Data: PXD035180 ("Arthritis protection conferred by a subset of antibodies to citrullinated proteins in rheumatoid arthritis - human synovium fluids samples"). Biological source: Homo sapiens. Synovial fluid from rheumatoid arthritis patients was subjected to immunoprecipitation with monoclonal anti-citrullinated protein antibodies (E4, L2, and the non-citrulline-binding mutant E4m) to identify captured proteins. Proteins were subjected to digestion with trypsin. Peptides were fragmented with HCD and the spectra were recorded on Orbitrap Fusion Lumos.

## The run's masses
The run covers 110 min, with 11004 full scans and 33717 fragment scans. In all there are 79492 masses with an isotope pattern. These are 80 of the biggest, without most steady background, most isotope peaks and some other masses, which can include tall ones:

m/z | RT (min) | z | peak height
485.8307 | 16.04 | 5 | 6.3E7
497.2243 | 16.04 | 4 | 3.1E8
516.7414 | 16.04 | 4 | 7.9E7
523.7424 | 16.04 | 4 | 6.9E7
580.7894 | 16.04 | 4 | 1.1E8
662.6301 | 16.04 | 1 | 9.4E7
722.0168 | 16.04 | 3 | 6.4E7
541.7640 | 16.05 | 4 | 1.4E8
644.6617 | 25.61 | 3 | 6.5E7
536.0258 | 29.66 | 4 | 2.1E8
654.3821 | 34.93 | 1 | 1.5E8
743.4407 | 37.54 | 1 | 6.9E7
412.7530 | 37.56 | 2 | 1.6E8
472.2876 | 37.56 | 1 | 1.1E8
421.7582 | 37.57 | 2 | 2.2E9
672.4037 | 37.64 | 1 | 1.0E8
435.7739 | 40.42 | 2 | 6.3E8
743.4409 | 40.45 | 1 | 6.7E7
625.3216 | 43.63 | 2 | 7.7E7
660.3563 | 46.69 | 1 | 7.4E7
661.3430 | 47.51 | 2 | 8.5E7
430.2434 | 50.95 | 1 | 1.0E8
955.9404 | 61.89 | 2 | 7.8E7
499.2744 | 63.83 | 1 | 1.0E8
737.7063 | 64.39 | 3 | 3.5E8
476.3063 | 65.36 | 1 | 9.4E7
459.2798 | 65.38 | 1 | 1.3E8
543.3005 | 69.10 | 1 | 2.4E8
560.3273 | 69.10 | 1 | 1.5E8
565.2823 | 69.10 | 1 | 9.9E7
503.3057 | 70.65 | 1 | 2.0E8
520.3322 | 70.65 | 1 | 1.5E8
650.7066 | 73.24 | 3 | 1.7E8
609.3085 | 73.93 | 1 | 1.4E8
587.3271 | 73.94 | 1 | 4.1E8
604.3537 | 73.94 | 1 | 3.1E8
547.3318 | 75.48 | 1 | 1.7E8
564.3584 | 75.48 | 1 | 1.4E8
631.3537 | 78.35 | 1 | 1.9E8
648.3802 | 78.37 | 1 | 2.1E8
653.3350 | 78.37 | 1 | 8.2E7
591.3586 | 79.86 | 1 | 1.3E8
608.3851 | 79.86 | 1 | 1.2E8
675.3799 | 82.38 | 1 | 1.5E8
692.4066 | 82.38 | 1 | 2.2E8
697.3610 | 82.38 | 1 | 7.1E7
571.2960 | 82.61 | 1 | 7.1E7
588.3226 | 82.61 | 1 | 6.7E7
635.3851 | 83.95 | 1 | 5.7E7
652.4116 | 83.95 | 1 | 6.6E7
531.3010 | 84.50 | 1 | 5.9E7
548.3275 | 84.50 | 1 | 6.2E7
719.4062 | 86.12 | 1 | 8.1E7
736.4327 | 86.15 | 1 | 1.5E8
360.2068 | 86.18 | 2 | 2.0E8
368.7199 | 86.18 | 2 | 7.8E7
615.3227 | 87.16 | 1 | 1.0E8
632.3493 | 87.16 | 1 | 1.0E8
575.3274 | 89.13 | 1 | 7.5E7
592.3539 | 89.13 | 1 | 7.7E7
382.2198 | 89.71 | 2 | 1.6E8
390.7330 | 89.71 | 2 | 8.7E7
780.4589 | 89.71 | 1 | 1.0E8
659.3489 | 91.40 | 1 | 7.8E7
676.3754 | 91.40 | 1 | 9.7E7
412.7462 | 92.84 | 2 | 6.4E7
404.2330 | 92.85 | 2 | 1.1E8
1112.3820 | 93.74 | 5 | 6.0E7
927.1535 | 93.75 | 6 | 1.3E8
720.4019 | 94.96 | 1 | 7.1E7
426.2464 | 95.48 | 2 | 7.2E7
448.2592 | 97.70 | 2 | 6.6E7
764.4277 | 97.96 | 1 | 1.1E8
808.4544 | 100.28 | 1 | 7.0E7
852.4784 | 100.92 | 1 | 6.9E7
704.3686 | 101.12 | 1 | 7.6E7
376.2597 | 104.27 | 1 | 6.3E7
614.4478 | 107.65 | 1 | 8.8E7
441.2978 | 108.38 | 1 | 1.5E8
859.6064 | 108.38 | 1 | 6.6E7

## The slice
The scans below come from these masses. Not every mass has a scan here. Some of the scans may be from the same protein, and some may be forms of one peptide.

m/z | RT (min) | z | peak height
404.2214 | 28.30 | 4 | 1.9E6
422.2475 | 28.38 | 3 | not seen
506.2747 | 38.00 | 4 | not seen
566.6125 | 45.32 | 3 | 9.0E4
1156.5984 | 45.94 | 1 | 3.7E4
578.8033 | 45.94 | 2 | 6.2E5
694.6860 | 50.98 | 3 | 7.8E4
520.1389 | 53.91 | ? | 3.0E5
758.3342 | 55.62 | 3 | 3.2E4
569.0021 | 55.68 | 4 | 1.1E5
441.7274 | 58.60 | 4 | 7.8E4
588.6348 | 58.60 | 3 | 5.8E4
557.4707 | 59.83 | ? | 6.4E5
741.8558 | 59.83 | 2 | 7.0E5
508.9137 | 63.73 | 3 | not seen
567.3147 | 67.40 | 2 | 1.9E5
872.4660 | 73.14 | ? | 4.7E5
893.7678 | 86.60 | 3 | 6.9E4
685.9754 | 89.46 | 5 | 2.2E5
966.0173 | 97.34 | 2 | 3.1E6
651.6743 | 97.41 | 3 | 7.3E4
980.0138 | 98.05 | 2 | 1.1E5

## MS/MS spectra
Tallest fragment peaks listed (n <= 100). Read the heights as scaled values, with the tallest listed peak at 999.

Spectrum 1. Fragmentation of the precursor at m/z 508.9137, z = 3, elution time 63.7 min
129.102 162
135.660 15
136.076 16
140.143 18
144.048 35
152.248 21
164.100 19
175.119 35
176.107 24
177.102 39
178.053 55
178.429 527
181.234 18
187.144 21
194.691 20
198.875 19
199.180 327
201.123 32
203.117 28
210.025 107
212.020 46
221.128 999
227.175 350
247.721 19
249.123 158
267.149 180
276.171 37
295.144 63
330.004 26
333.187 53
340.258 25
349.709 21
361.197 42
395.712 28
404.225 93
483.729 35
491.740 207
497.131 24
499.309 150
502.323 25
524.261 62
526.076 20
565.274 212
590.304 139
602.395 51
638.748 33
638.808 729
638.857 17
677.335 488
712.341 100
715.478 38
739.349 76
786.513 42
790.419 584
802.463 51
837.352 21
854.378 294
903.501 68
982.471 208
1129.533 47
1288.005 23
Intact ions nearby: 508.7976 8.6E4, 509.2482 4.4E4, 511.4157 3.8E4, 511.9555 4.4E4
Annotated peaks: 175.119 y1 | 361.197 y2 | 524.261 y3 | 739.349 y5 | 854.378 y6 | 982.471 y7 | 491.740 y7++ | 1129.533 y8 | 565.274 y8++ | 638.808 y9++ | 712.341 y10++ | 249.123 b2 | 837.352 y6-NH3 | 221.128 a2 | 267.149 int. FF-CO | 276.171 int. FK | 295.144 int. FF | 136.076 imm. Y
Putative IDs:
1. TFFFKDSQYWR 99%
From: Proteoglycan 4 (PRG4, Q92954)

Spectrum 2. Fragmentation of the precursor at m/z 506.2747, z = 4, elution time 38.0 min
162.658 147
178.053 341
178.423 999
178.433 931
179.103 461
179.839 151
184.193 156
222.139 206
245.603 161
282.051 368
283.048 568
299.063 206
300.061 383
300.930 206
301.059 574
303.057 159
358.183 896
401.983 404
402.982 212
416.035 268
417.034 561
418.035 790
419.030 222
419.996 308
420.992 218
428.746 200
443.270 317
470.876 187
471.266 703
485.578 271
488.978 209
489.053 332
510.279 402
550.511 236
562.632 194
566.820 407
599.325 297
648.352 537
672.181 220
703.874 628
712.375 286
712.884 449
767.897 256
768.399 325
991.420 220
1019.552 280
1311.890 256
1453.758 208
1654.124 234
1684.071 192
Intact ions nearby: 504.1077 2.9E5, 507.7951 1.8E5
Annotated peaks: 428.746 y7++ | 1019.552 y8 | 510.279 y8++ | 566.820 y9++ | 648.352 y10++ | 712.375 y11++ | 358.183 b4 | 471.266 b5 | 599.325 b6 | 703.874 y11-NH3++ | 443.270 a5
Putative IDs:
1. RGGSIQQYIYKQEPVQK 90%
From: Proteoglycan 4 (PRG4, Q92954)

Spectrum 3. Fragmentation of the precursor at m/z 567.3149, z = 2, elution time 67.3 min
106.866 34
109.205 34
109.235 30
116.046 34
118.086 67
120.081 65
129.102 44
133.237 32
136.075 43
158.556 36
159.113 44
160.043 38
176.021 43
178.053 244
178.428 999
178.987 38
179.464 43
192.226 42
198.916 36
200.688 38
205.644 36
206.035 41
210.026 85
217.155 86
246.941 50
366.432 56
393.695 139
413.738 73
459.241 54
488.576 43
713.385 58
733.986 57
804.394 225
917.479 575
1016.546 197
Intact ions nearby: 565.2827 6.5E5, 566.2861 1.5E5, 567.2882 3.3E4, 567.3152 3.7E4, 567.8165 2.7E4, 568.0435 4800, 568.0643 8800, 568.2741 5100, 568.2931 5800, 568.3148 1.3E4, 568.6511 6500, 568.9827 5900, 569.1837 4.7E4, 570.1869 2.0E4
Annotated peaks: 118.086 y1 | 217.155 y2 | 804.394 b7 | 917.479 b8 | 459.241 b8++ | 1016.546 b9 | 393.695 b7-H2O++
Putative IDs:
1. KDVSLTC[Carbamidomethyl]LVV 60%

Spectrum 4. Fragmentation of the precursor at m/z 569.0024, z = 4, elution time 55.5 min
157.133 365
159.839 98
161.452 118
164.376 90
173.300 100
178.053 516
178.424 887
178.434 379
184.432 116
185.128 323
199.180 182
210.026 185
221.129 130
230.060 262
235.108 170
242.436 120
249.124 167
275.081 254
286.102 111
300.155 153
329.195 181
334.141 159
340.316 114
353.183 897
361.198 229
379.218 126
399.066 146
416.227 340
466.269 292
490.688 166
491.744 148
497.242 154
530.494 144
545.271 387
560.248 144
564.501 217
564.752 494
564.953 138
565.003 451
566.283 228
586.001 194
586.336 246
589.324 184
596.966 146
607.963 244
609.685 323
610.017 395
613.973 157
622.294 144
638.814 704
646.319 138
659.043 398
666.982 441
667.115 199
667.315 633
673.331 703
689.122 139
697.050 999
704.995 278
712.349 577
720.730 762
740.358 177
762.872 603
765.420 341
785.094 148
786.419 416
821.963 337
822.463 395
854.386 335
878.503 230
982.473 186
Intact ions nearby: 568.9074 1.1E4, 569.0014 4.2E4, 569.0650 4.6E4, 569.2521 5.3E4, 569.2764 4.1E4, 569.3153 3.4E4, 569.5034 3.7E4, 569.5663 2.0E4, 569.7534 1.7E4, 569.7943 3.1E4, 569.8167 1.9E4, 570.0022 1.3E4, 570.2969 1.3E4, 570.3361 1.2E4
Relative to scan 1, this peptide measures about 748.26 Da heavier. Recurring here: scan 1's y2, y6, y7, y7++, y9++ and y10++.
Annotated peaks: 361.198 y2 | 854.386 y6 | 982.473 y7 | 491.744 y7++ | 638.814 y9++ | 712.349 y10++ | 762.872 y11++ | 666.982 y15+++ | 704.995 y16+++ | 275.081 b2 | 490.688 b8-NH3++ | 564.501 precursor-H2O++++ | 564.752 precursor-NH3++++ | 565.003 precursor-NH3++++ M+1 | 667.315 y15+++ M+1
Putative IDs:
1. C[Carbamidomethyl]NC[Carbamidomethyl]EGKTFFFKDSQYWR 99%
From: Proteoglycan 4 (PRG4, Q92954)

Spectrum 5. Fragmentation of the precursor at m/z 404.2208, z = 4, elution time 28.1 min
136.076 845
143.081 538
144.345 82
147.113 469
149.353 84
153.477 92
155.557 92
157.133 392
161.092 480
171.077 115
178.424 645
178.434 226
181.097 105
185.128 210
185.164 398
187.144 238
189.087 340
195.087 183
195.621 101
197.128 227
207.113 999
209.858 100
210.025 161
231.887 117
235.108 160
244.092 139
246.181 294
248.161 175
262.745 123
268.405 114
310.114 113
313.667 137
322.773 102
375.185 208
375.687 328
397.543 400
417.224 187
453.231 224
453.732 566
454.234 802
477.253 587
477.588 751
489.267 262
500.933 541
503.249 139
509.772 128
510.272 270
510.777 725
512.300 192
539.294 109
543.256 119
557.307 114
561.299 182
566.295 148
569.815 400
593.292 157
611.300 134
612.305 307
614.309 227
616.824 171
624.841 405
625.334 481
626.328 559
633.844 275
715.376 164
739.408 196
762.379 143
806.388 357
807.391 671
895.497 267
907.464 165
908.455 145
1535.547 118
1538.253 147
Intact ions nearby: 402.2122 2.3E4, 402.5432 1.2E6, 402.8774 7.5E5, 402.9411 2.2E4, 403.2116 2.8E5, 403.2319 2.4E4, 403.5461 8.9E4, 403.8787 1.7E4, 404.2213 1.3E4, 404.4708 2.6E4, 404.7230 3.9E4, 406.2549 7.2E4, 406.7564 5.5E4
Annotated peaks: 147.113 y1 | 246.181 y2 | 489.267 y4 | 626.328 y5 | 313.667 y5++ | 739.408 y6 | 895.497 y8 | 512.300 y9++ | 569.815 y10++ | 633.844 y11++ | 715.376 y12++ | 477.253 y12+++ | 500.933 y13+++ | 185.128 b2 | 561.299 y10-NH3++ | 624.841 y11-H2O++ | 625.334 y11-NH3++ | 157.133 a2 | 136.076 imm. Y | 477.588 y12+++ M+1
Putative IDs:
1. LAYQDKGVLHNEVK 99%
From: Proteoglycan 4 (PRG4, Q92954)

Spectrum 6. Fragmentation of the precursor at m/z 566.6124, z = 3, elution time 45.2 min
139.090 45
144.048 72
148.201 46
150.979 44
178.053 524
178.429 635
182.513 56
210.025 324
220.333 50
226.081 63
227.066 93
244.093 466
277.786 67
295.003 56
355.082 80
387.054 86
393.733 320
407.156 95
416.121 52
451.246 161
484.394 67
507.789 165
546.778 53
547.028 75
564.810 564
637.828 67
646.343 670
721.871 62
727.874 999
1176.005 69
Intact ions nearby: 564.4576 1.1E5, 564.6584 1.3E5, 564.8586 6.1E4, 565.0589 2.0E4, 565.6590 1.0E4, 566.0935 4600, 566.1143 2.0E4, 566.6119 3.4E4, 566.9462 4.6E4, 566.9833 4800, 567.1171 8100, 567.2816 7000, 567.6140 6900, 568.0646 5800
Annotated peaks: 393.733 y7++ | 451.246 y8++ | 507.789 y9++ | 564.810 y10++ | 646.343 y11++ | 727.874 y12++ | 244.093 b2 | 407.156 b3 | 637.828 y11-NH3++ | 226.081 b2-H2O | 227.066 b2-NH3
Putative IDs:
1. DQYYNIDVPSRTAR 90%
From: Proteoglycan 4 (PRG4, Q92954)

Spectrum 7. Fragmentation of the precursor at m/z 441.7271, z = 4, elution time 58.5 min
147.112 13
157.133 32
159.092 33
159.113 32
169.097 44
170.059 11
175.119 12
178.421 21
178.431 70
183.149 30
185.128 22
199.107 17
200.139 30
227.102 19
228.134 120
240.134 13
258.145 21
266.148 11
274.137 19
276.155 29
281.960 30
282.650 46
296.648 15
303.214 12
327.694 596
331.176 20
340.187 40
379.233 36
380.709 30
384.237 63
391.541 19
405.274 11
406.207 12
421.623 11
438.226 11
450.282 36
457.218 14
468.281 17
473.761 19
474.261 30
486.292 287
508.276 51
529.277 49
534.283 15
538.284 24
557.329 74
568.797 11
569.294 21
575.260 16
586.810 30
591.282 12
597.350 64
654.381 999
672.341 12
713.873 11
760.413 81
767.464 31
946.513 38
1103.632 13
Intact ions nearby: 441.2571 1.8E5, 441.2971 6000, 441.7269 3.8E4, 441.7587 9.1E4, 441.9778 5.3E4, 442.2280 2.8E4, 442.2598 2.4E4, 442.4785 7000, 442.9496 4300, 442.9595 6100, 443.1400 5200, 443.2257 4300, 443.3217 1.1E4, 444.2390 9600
Annotated peaks: 175.119 y1 | 303.214 y2 | 450.282 y3 | 597.350 y4 | 760.413 y5 | 380.709 y5++ | 946.513 y7 | 473.761 y7++ | 538.284 y8++ | 586.810 y9++ | 391.541 y9+++ | 534.283 y12+++ | 406.207 b3 | 296.648 b4++ | 529.277 y8-H2O++ | 575.260 b4-NH3 | 159.092 imm. W
Putative IDs:
1. YKNWPESVYFFKR 90%
From: Proteoglycan 4 (PRG4, Q92954)

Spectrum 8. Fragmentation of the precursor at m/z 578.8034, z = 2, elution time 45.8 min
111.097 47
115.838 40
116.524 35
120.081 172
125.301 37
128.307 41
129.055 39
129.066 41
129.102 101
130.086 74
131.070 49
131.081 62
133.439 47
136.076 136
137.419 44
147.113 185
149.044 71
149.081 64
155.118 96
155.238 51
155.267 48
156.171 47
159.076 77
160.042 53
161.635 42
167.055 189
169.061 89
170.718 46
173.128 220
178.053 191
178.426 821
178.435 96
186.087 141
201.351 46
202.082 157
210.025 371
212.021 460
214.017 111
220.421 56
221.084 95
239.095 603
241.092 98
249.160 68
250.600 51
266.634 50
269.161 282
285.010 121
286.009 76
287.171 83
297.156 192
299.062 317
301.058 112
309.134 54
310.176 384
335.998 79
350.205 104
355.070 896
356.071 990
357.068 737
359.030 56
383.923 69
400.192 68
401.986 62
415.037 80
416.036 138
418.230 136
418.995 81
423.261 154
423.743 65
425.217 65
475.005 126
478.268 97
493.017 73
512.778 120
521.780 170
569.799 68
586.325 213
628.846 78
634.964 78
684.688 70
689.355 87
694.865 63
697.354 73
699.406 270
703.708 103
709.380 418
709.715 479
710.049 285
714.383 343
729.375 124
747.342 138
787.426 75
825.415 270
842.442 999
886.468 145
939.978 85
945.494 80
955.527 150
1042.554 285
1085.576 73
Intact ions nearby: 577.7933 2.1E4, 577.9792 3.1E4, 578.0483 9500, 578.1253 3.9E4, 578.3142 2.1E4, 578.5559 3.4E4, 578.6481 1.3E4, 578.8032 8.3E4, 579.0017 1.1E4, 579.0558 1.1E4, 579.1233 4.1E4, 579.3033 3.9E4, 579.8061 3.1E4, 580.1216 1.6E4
Annotated peaks: 147.113 y1 | 310.176 y2 | 423.261 y3 | 586.325 y4 | 714.383 y5 | 842.442 y6 | 955.527 y7 | 478.268 y7++ | 1042.554 y8 | 521.780 y8++ | 202.082 b3 | 129.102 y1-H2O | 130.086 y1-NH3 | 697.354 y5-NH3 | 825.415 y6-NH3 | 512.778 y8-H2O++ | 297.156 b4-H2O | 425.217 b5-H2O | 569.799 precursor-H2O++ | 136.076 imm. Y
Putative IDs:
1. GGSIQQYIYK 99%
From: Proteoglycan 4 (PRG4, Q92954)

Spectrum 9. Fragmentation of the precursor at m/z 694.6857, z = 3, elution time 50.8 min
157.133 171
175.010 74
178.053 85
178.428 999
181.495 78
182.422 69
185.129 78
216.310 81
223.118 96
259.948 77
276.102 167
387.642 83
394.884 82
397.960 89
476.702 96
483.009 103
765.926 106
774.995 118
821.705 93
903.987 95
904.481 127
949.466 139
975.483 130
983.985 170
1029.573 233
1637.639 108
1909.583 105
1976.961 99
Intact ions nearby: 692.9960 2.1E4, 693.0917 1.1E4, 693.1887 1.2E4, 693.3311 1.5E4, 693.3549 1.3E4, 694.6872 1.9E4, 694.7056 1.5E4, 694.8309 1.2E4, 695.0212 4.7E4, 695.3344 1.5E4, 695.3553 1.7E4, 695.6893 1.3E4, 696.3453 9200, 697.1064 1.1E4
Annotated peaks: 276.102 y2 | 949.466 y16++ | 185.129 b2 | 1029.573 b10 | 903.987 b16++ | 983.985 b17++ | 975.483 b17-NH3++ | 157.133 a2 | 904.481 b16++ M+1
Putative IDs:
1. AITTRSGQTLSKVWYNC[Carbamidomethyl]P 60%
From: Proteoglycan 4 (PRG4, Q92954), if the peptide is right

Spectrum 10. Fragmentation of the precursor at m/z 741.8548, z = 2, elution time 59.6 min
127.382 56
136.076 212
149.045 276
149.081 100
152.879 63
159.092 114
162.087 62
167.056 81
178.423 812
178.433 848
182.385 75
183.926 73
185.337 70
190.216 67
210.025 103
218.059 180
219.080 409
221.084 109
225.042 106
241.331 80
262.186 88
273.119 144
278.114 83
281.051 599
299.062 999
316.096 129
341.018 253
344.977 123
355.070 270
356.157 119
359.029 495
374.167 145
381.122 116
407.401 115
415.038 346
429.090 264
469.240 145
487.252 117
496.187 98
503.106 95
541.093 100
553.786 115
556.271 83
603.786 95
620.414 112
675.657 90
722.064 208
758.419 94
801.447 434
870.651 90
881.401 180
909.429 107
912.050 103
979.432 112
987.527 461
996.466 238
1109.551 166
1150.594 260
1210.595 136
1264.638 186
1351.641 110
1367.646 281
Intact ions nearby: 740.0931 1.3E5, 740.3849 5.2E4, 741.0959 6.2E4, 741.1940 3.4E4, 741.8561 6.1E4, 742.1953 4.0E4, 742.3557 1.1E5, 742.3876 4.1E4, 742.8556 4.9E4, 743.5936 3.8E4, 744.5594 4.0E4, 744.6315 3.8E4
Annotated peaks: 219.080 y2 | 496.187 y4 | 909.429 y7 | 996.466 y8 | 1109.551 y9 | 1210.595 y10 | 273.119 b3 | 374.167 b4 | 487.252 b5 | 801.447 b8 | 987.527 b9 | 1150.594 b10 | 1264.638 b11 | 1367.646 b12 | 316.096 y3-NH3 | 979.432 y8-NH3 | 356.157 b4-H2O | 469.240 b5-H2O | 556.271 b6-H2O | 381.122 int. YNC | 136.076 imm. Y | 159.092 imm. W
Putative IDs:
1. SGQTLSKVWYNCP 99%
From: Proteoglycan 4 (PRG4, Q92954)

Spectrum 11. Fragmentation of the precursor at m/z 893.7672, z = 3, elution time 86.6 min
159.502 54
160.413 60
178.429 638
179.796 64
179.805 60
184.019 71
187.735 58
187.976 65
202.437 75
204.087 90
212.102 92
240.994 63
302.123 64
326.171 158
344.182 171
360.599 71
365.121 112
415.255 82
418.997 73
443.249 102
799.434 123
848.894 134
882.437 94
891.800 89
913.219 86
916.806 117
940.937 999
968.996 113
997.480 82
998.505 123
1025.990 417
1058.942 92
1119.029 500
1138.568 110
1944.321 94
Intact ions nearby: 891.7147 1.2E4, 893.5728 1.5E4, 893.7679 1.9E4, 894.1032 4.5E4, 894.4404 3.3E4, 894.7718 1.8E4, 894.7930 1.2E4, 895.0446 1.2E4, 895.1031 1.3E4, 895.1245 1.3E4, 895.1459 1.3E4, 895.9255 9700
Annotated peaks: 848.894 y14++ | 940.937 y16++ | 997.480 y17++ | 1025.990 y18++ | 1119.029 y19++ | 344.182 b3 | 443.249 b4 | 799.434 b7 | 326.171 b3-H2O | 415.255 a4
Putative IDs:
1. ITEVWGIPSPIDTVFTRC[Carbamidomethyl]NC[Carbamidomethyl]EGK 90%
From: Proteoglycan 4 (PRG4, Q92954)

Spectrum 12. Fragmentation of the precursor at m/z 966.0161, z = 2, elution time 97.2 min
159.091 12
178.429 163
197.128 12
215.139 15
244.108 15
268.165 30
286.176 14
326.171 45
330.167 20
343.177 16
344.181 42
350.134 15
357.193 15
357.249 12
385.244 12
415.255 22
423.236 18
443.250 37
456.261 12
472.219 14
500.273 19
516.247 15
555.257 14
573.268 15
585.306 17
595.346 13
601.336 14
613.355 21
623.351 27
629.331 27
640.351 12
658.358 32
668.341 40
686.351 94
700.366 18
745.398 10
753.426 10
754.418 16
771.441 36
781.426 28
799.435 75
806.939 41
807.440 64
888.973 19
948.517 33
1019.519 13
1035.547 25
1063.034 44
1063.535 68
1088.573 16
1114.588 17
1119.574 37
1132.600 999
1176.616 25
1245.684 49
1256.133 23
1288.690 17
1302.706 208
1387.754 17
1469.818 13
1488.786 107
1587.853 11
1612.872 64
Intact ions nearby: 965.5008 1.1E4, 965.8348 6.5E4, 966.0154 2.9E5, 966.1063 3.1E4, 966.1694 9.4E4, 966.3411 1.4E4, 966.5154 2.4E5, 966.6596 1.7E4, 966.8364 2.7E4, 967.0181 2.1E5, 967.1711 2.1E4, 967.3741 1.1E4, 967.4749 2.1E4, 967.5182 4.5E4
Compared with scan 11, this peptide measures about 748.26 Da lighter. The peaks in common include that scan's b3, b4 and b7.
Annotated peaks: 423.236 y3 | 623.351 y5 | 948.517 y8 | 1035.547 y9 | 1132.600 y10 | 1245.684 y11 | 1302.706 y12 | 1488.786 y13 | 1587.853 y14 | 215.139 b2 | 344.181 b3 | 443.250 b4 | 629.331 b5 | 686.351 b6 | 799.435 b7 | 1114.588 y10-H2O | 197.128 b2-H2O | 326.171 b3-H2O | 668.341 b6-H2O | 781.426 b7-H2O | 415.255 a4 | 601.336 a5 | 244.108 int. WG | 268.165 int. GIP | 330.167 int. TEV | 343.177 int. VWG | 357.193 int. WGI | 456.261 int. VWGI | 472.219 int. EVWG | 516.247 int. TEVW | 159.091 imm. W
Putative IDs:
1. ITEVWGIPSPIDTVFTR 99%
From: Proteoglycan 4 (PRG4, Q92954)
Likely co-fragmented peptide: ATLVC[Carbamidomethyl]LISDFYPGAVTVAWKADSSPVK [z=3] - 286.176 b3 | 385.244 b4 | 658.358 b6 | 771.441 b7 | 1088.573 y10 | 1288.690 y12 | 1387.754 y13 | 1612.872 y16

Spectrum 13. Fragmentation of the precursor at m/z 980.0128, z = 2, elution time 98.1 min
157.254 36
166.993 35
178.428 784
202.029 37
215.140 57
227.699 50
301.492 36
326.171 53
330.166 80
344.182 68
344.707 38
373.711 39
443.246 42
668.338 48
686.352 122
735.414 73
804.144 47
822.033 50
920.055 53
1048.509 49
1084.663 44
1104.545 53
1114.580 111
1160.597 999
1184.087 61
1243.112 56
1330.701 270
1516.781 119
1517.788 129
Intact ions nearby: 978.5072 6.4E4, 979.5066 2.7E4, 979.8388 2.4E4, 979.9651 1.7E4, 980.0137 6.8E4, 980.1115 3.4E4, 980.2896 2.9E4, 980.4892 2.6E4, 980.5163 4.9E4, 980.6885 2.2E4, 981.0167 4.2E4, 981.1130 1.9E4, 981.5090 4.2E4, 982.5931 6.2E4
Annotated peaks: 1160.597 y10 | 1330.701 y12 | 1516.781 y13 | 215.140 b2 | 344.182 b3 | 443.246 b4 | 686.352 b6 | 326.171 b3-H2O | 668.338 b6-H2O | 330.166 int. TEV | 1517.788 y13 M+1
Putative IDs:
1. ITEVWGIPS[Formyl]PIDTVFTR 35%
From: Proteoglycan 4 (PRG4, Q92954), if the peptide is right

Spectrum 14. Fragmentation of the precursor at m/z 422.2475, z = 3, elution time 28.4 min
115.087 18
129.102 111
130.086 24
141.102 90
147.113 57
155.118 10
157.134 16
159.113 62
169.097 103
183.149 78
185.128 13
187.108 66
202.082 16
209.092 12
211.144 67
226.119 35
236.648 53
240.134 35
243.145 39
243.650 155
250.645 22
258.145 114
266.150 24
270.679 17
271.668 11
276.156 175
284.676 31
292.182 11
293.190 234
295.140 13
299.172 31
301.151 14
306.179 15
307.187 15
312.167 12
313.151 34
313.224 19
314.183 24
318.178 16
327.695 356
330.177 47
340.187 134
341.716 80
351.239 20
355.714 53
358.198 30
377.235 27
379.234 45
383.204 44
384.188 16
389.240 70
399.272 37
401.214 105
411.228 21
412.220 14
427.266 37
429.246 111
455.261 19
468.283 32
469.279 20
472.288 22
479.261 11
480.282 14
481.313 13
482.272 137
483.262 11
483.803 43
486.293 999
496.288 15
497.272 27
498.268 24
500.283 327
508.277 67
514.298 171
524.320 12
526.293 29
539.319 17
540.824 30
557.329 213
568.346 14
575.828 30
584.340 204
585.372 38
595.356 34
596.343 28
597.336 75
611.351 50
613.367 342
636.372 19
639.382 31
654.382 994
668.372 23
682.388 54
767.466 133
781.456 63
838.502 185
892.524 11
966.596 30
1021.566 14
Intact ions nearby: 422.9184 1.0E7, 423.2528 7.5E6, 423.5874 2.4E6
Annotated peaks: no assignments
Putative IDs: no reliable match

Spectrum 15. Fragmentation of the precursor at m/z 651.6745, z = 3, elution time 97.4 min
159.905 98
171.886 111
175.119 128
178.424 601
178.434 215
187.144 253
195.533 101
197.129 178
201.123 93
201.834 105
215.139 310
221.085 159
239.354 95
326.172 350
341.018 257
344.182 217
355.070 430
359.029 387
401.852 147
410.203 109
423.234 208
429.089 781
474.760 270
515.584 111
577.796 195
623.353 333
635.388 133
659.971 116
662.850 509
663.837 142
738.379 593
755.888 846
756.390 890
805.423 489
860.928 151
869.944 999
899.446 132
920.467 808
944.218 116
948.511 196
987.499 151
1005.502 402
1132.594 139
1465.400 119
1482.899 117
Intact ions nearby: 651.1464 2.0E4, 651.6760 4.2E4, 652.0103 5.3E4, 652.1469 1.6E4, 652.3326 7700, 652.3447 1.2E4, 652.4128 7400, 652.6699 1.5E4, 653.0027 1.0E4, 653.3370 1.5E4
Annotated peaks: no assignments
Putative IDs: unidentified

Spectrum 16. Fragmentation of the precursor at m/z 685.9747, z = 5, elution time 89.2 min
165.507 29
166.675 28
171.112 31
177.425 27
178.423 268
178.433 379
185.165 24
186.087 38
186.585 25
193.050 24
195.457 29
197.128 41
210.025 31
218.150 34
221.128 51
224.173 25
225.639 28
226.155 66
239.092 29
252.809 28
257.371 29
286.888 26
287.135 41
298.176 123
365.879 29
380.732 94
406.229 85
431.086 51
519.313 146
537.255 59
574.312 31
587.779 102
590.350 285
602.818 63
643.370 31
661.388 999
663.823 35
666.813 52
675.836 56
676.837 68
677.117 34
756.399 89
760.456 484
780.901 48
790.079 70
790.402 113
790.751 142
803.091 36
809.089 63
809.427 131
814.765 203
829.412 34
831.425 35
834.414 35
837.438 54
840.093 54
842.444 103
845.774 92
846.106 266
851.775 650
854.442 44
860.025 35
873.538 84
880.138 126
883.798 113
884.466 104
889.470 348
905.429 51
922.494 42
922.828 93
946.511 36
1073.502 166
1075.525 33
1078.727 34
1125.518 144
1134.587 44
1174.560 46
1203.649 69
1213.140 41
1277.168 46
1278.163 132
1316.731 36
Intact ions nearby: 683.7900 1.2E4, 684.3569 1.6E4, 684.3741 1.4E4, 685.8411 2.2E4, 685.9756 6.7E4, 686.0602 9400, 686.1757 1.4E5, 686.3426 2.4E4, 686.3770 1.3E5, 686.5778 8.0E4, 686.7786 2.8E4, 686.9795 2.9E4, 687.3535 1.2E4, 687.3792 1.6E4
Annotated peaks: 218.150 y2 | 406.229 y4 | 519.313 y5 | 590.350 y6 | 661.388 y7 | 760.456 y8 | 380.732 y8++ | 873.538 y9 | 905.429 b8 | 1125.518 b10 | 675.836 b12++ | 780.901 b14++ | 854.442 b15++ | 756.399 b21+++ | 790.079 b22+++ | 1213.140 b23++ | 809.089 b23+++ | 1277.168 b24++ | 851.775 b24+++ | 889.470 b25+++ | 922.494 b26+++ | 643.370 y7-H2O | 221.128 a2 | 171.112 int. GL | 186.087 int. GQ | 226.155 int. PK | 287.135 int. TGQ | 809.427 b23+++ M+1 | 922.828 b26+++ M+1
Putative IDs:
1. FTNDIKDAGYPKPIFKGFGGLTGQIVAALSTAK 99%
From: Proteoglycan 4 (PRG4, Q92954)

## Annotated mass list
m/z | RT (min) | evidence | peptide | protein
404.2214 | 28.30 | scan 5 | LAYQDKGVLHNEVK | PRG4
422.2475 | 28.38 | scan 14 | unassigned | -
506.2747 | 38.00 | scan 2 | RGGSIQQYIYKQEPVQK | PRG4
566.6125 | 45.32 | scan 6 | DQYYNIDVPSRTAR | PRG4
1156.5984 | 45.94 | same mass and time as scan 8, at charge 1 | GGSIQQYIYK | PRG4
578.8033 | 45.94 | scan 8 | GGSIQQYIYK | PRG4
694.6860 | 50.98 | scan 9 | AITTRSGQTLSKVWYNC[Carbamidomethyl]P (uncertain) | PRG4, if the peptide is right
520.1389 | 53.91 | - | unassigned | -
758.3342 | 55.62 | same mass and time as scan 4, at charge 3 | C[Carbamidomethyl]NC[Carbamidomethyl]EGKTFFFKDSQYWR | PRG4
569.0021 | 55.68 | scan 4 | C[Carbamidomethyl]NC[Carbamidomethyl]EGKTFFFKDSQYWR | PRG4
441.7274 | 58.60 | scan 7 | YKNWPESVYFFKR | PRG4
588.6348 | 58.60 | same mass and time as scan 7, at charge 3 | YKNWPESVYFFKR | PRG4
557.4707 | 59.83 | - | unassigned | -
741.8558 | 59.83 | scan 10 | SGQTLSKVWYNCP | PRG4
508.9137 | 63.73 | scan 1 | TFFFKDSQYWR | PRG4
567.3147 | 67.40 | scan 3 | KDVSLTC[Carbamidomethyl]LVV (uncertain) | -
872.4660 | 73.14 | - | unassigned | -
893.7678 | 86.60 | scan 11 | ITEVWGIPSPIDTVFTRC[Carbamidomethyl]NC[Carbamidomethyl]EGK | PRG4
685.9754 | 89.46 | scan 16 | FTNDIKDAGYPKPIFKGFGGLTGQIVAALSTAK | PRG4
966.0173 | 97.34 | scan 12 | ITEVWGIPSPIDTVFTR | PRG4
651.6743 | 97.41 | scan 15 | unassigned | -
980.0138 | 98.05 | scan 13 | ITEVWGIPS[Formyl]PIDTVFTR (only a guess) | PRG4, if the peptide is right

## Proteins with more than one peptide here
- Scans 1, 2, 4, 5, 6, 7, 8, 10, 11, 12 and 16: 11 peptides of Proteoglycan 4 (PRG4, Q92954). These scans cover residues 1185-1280, 1325-1338, 1373-1386 and 1392-1404 of its 1404 residues. Scans 9 and 13 may belong here too.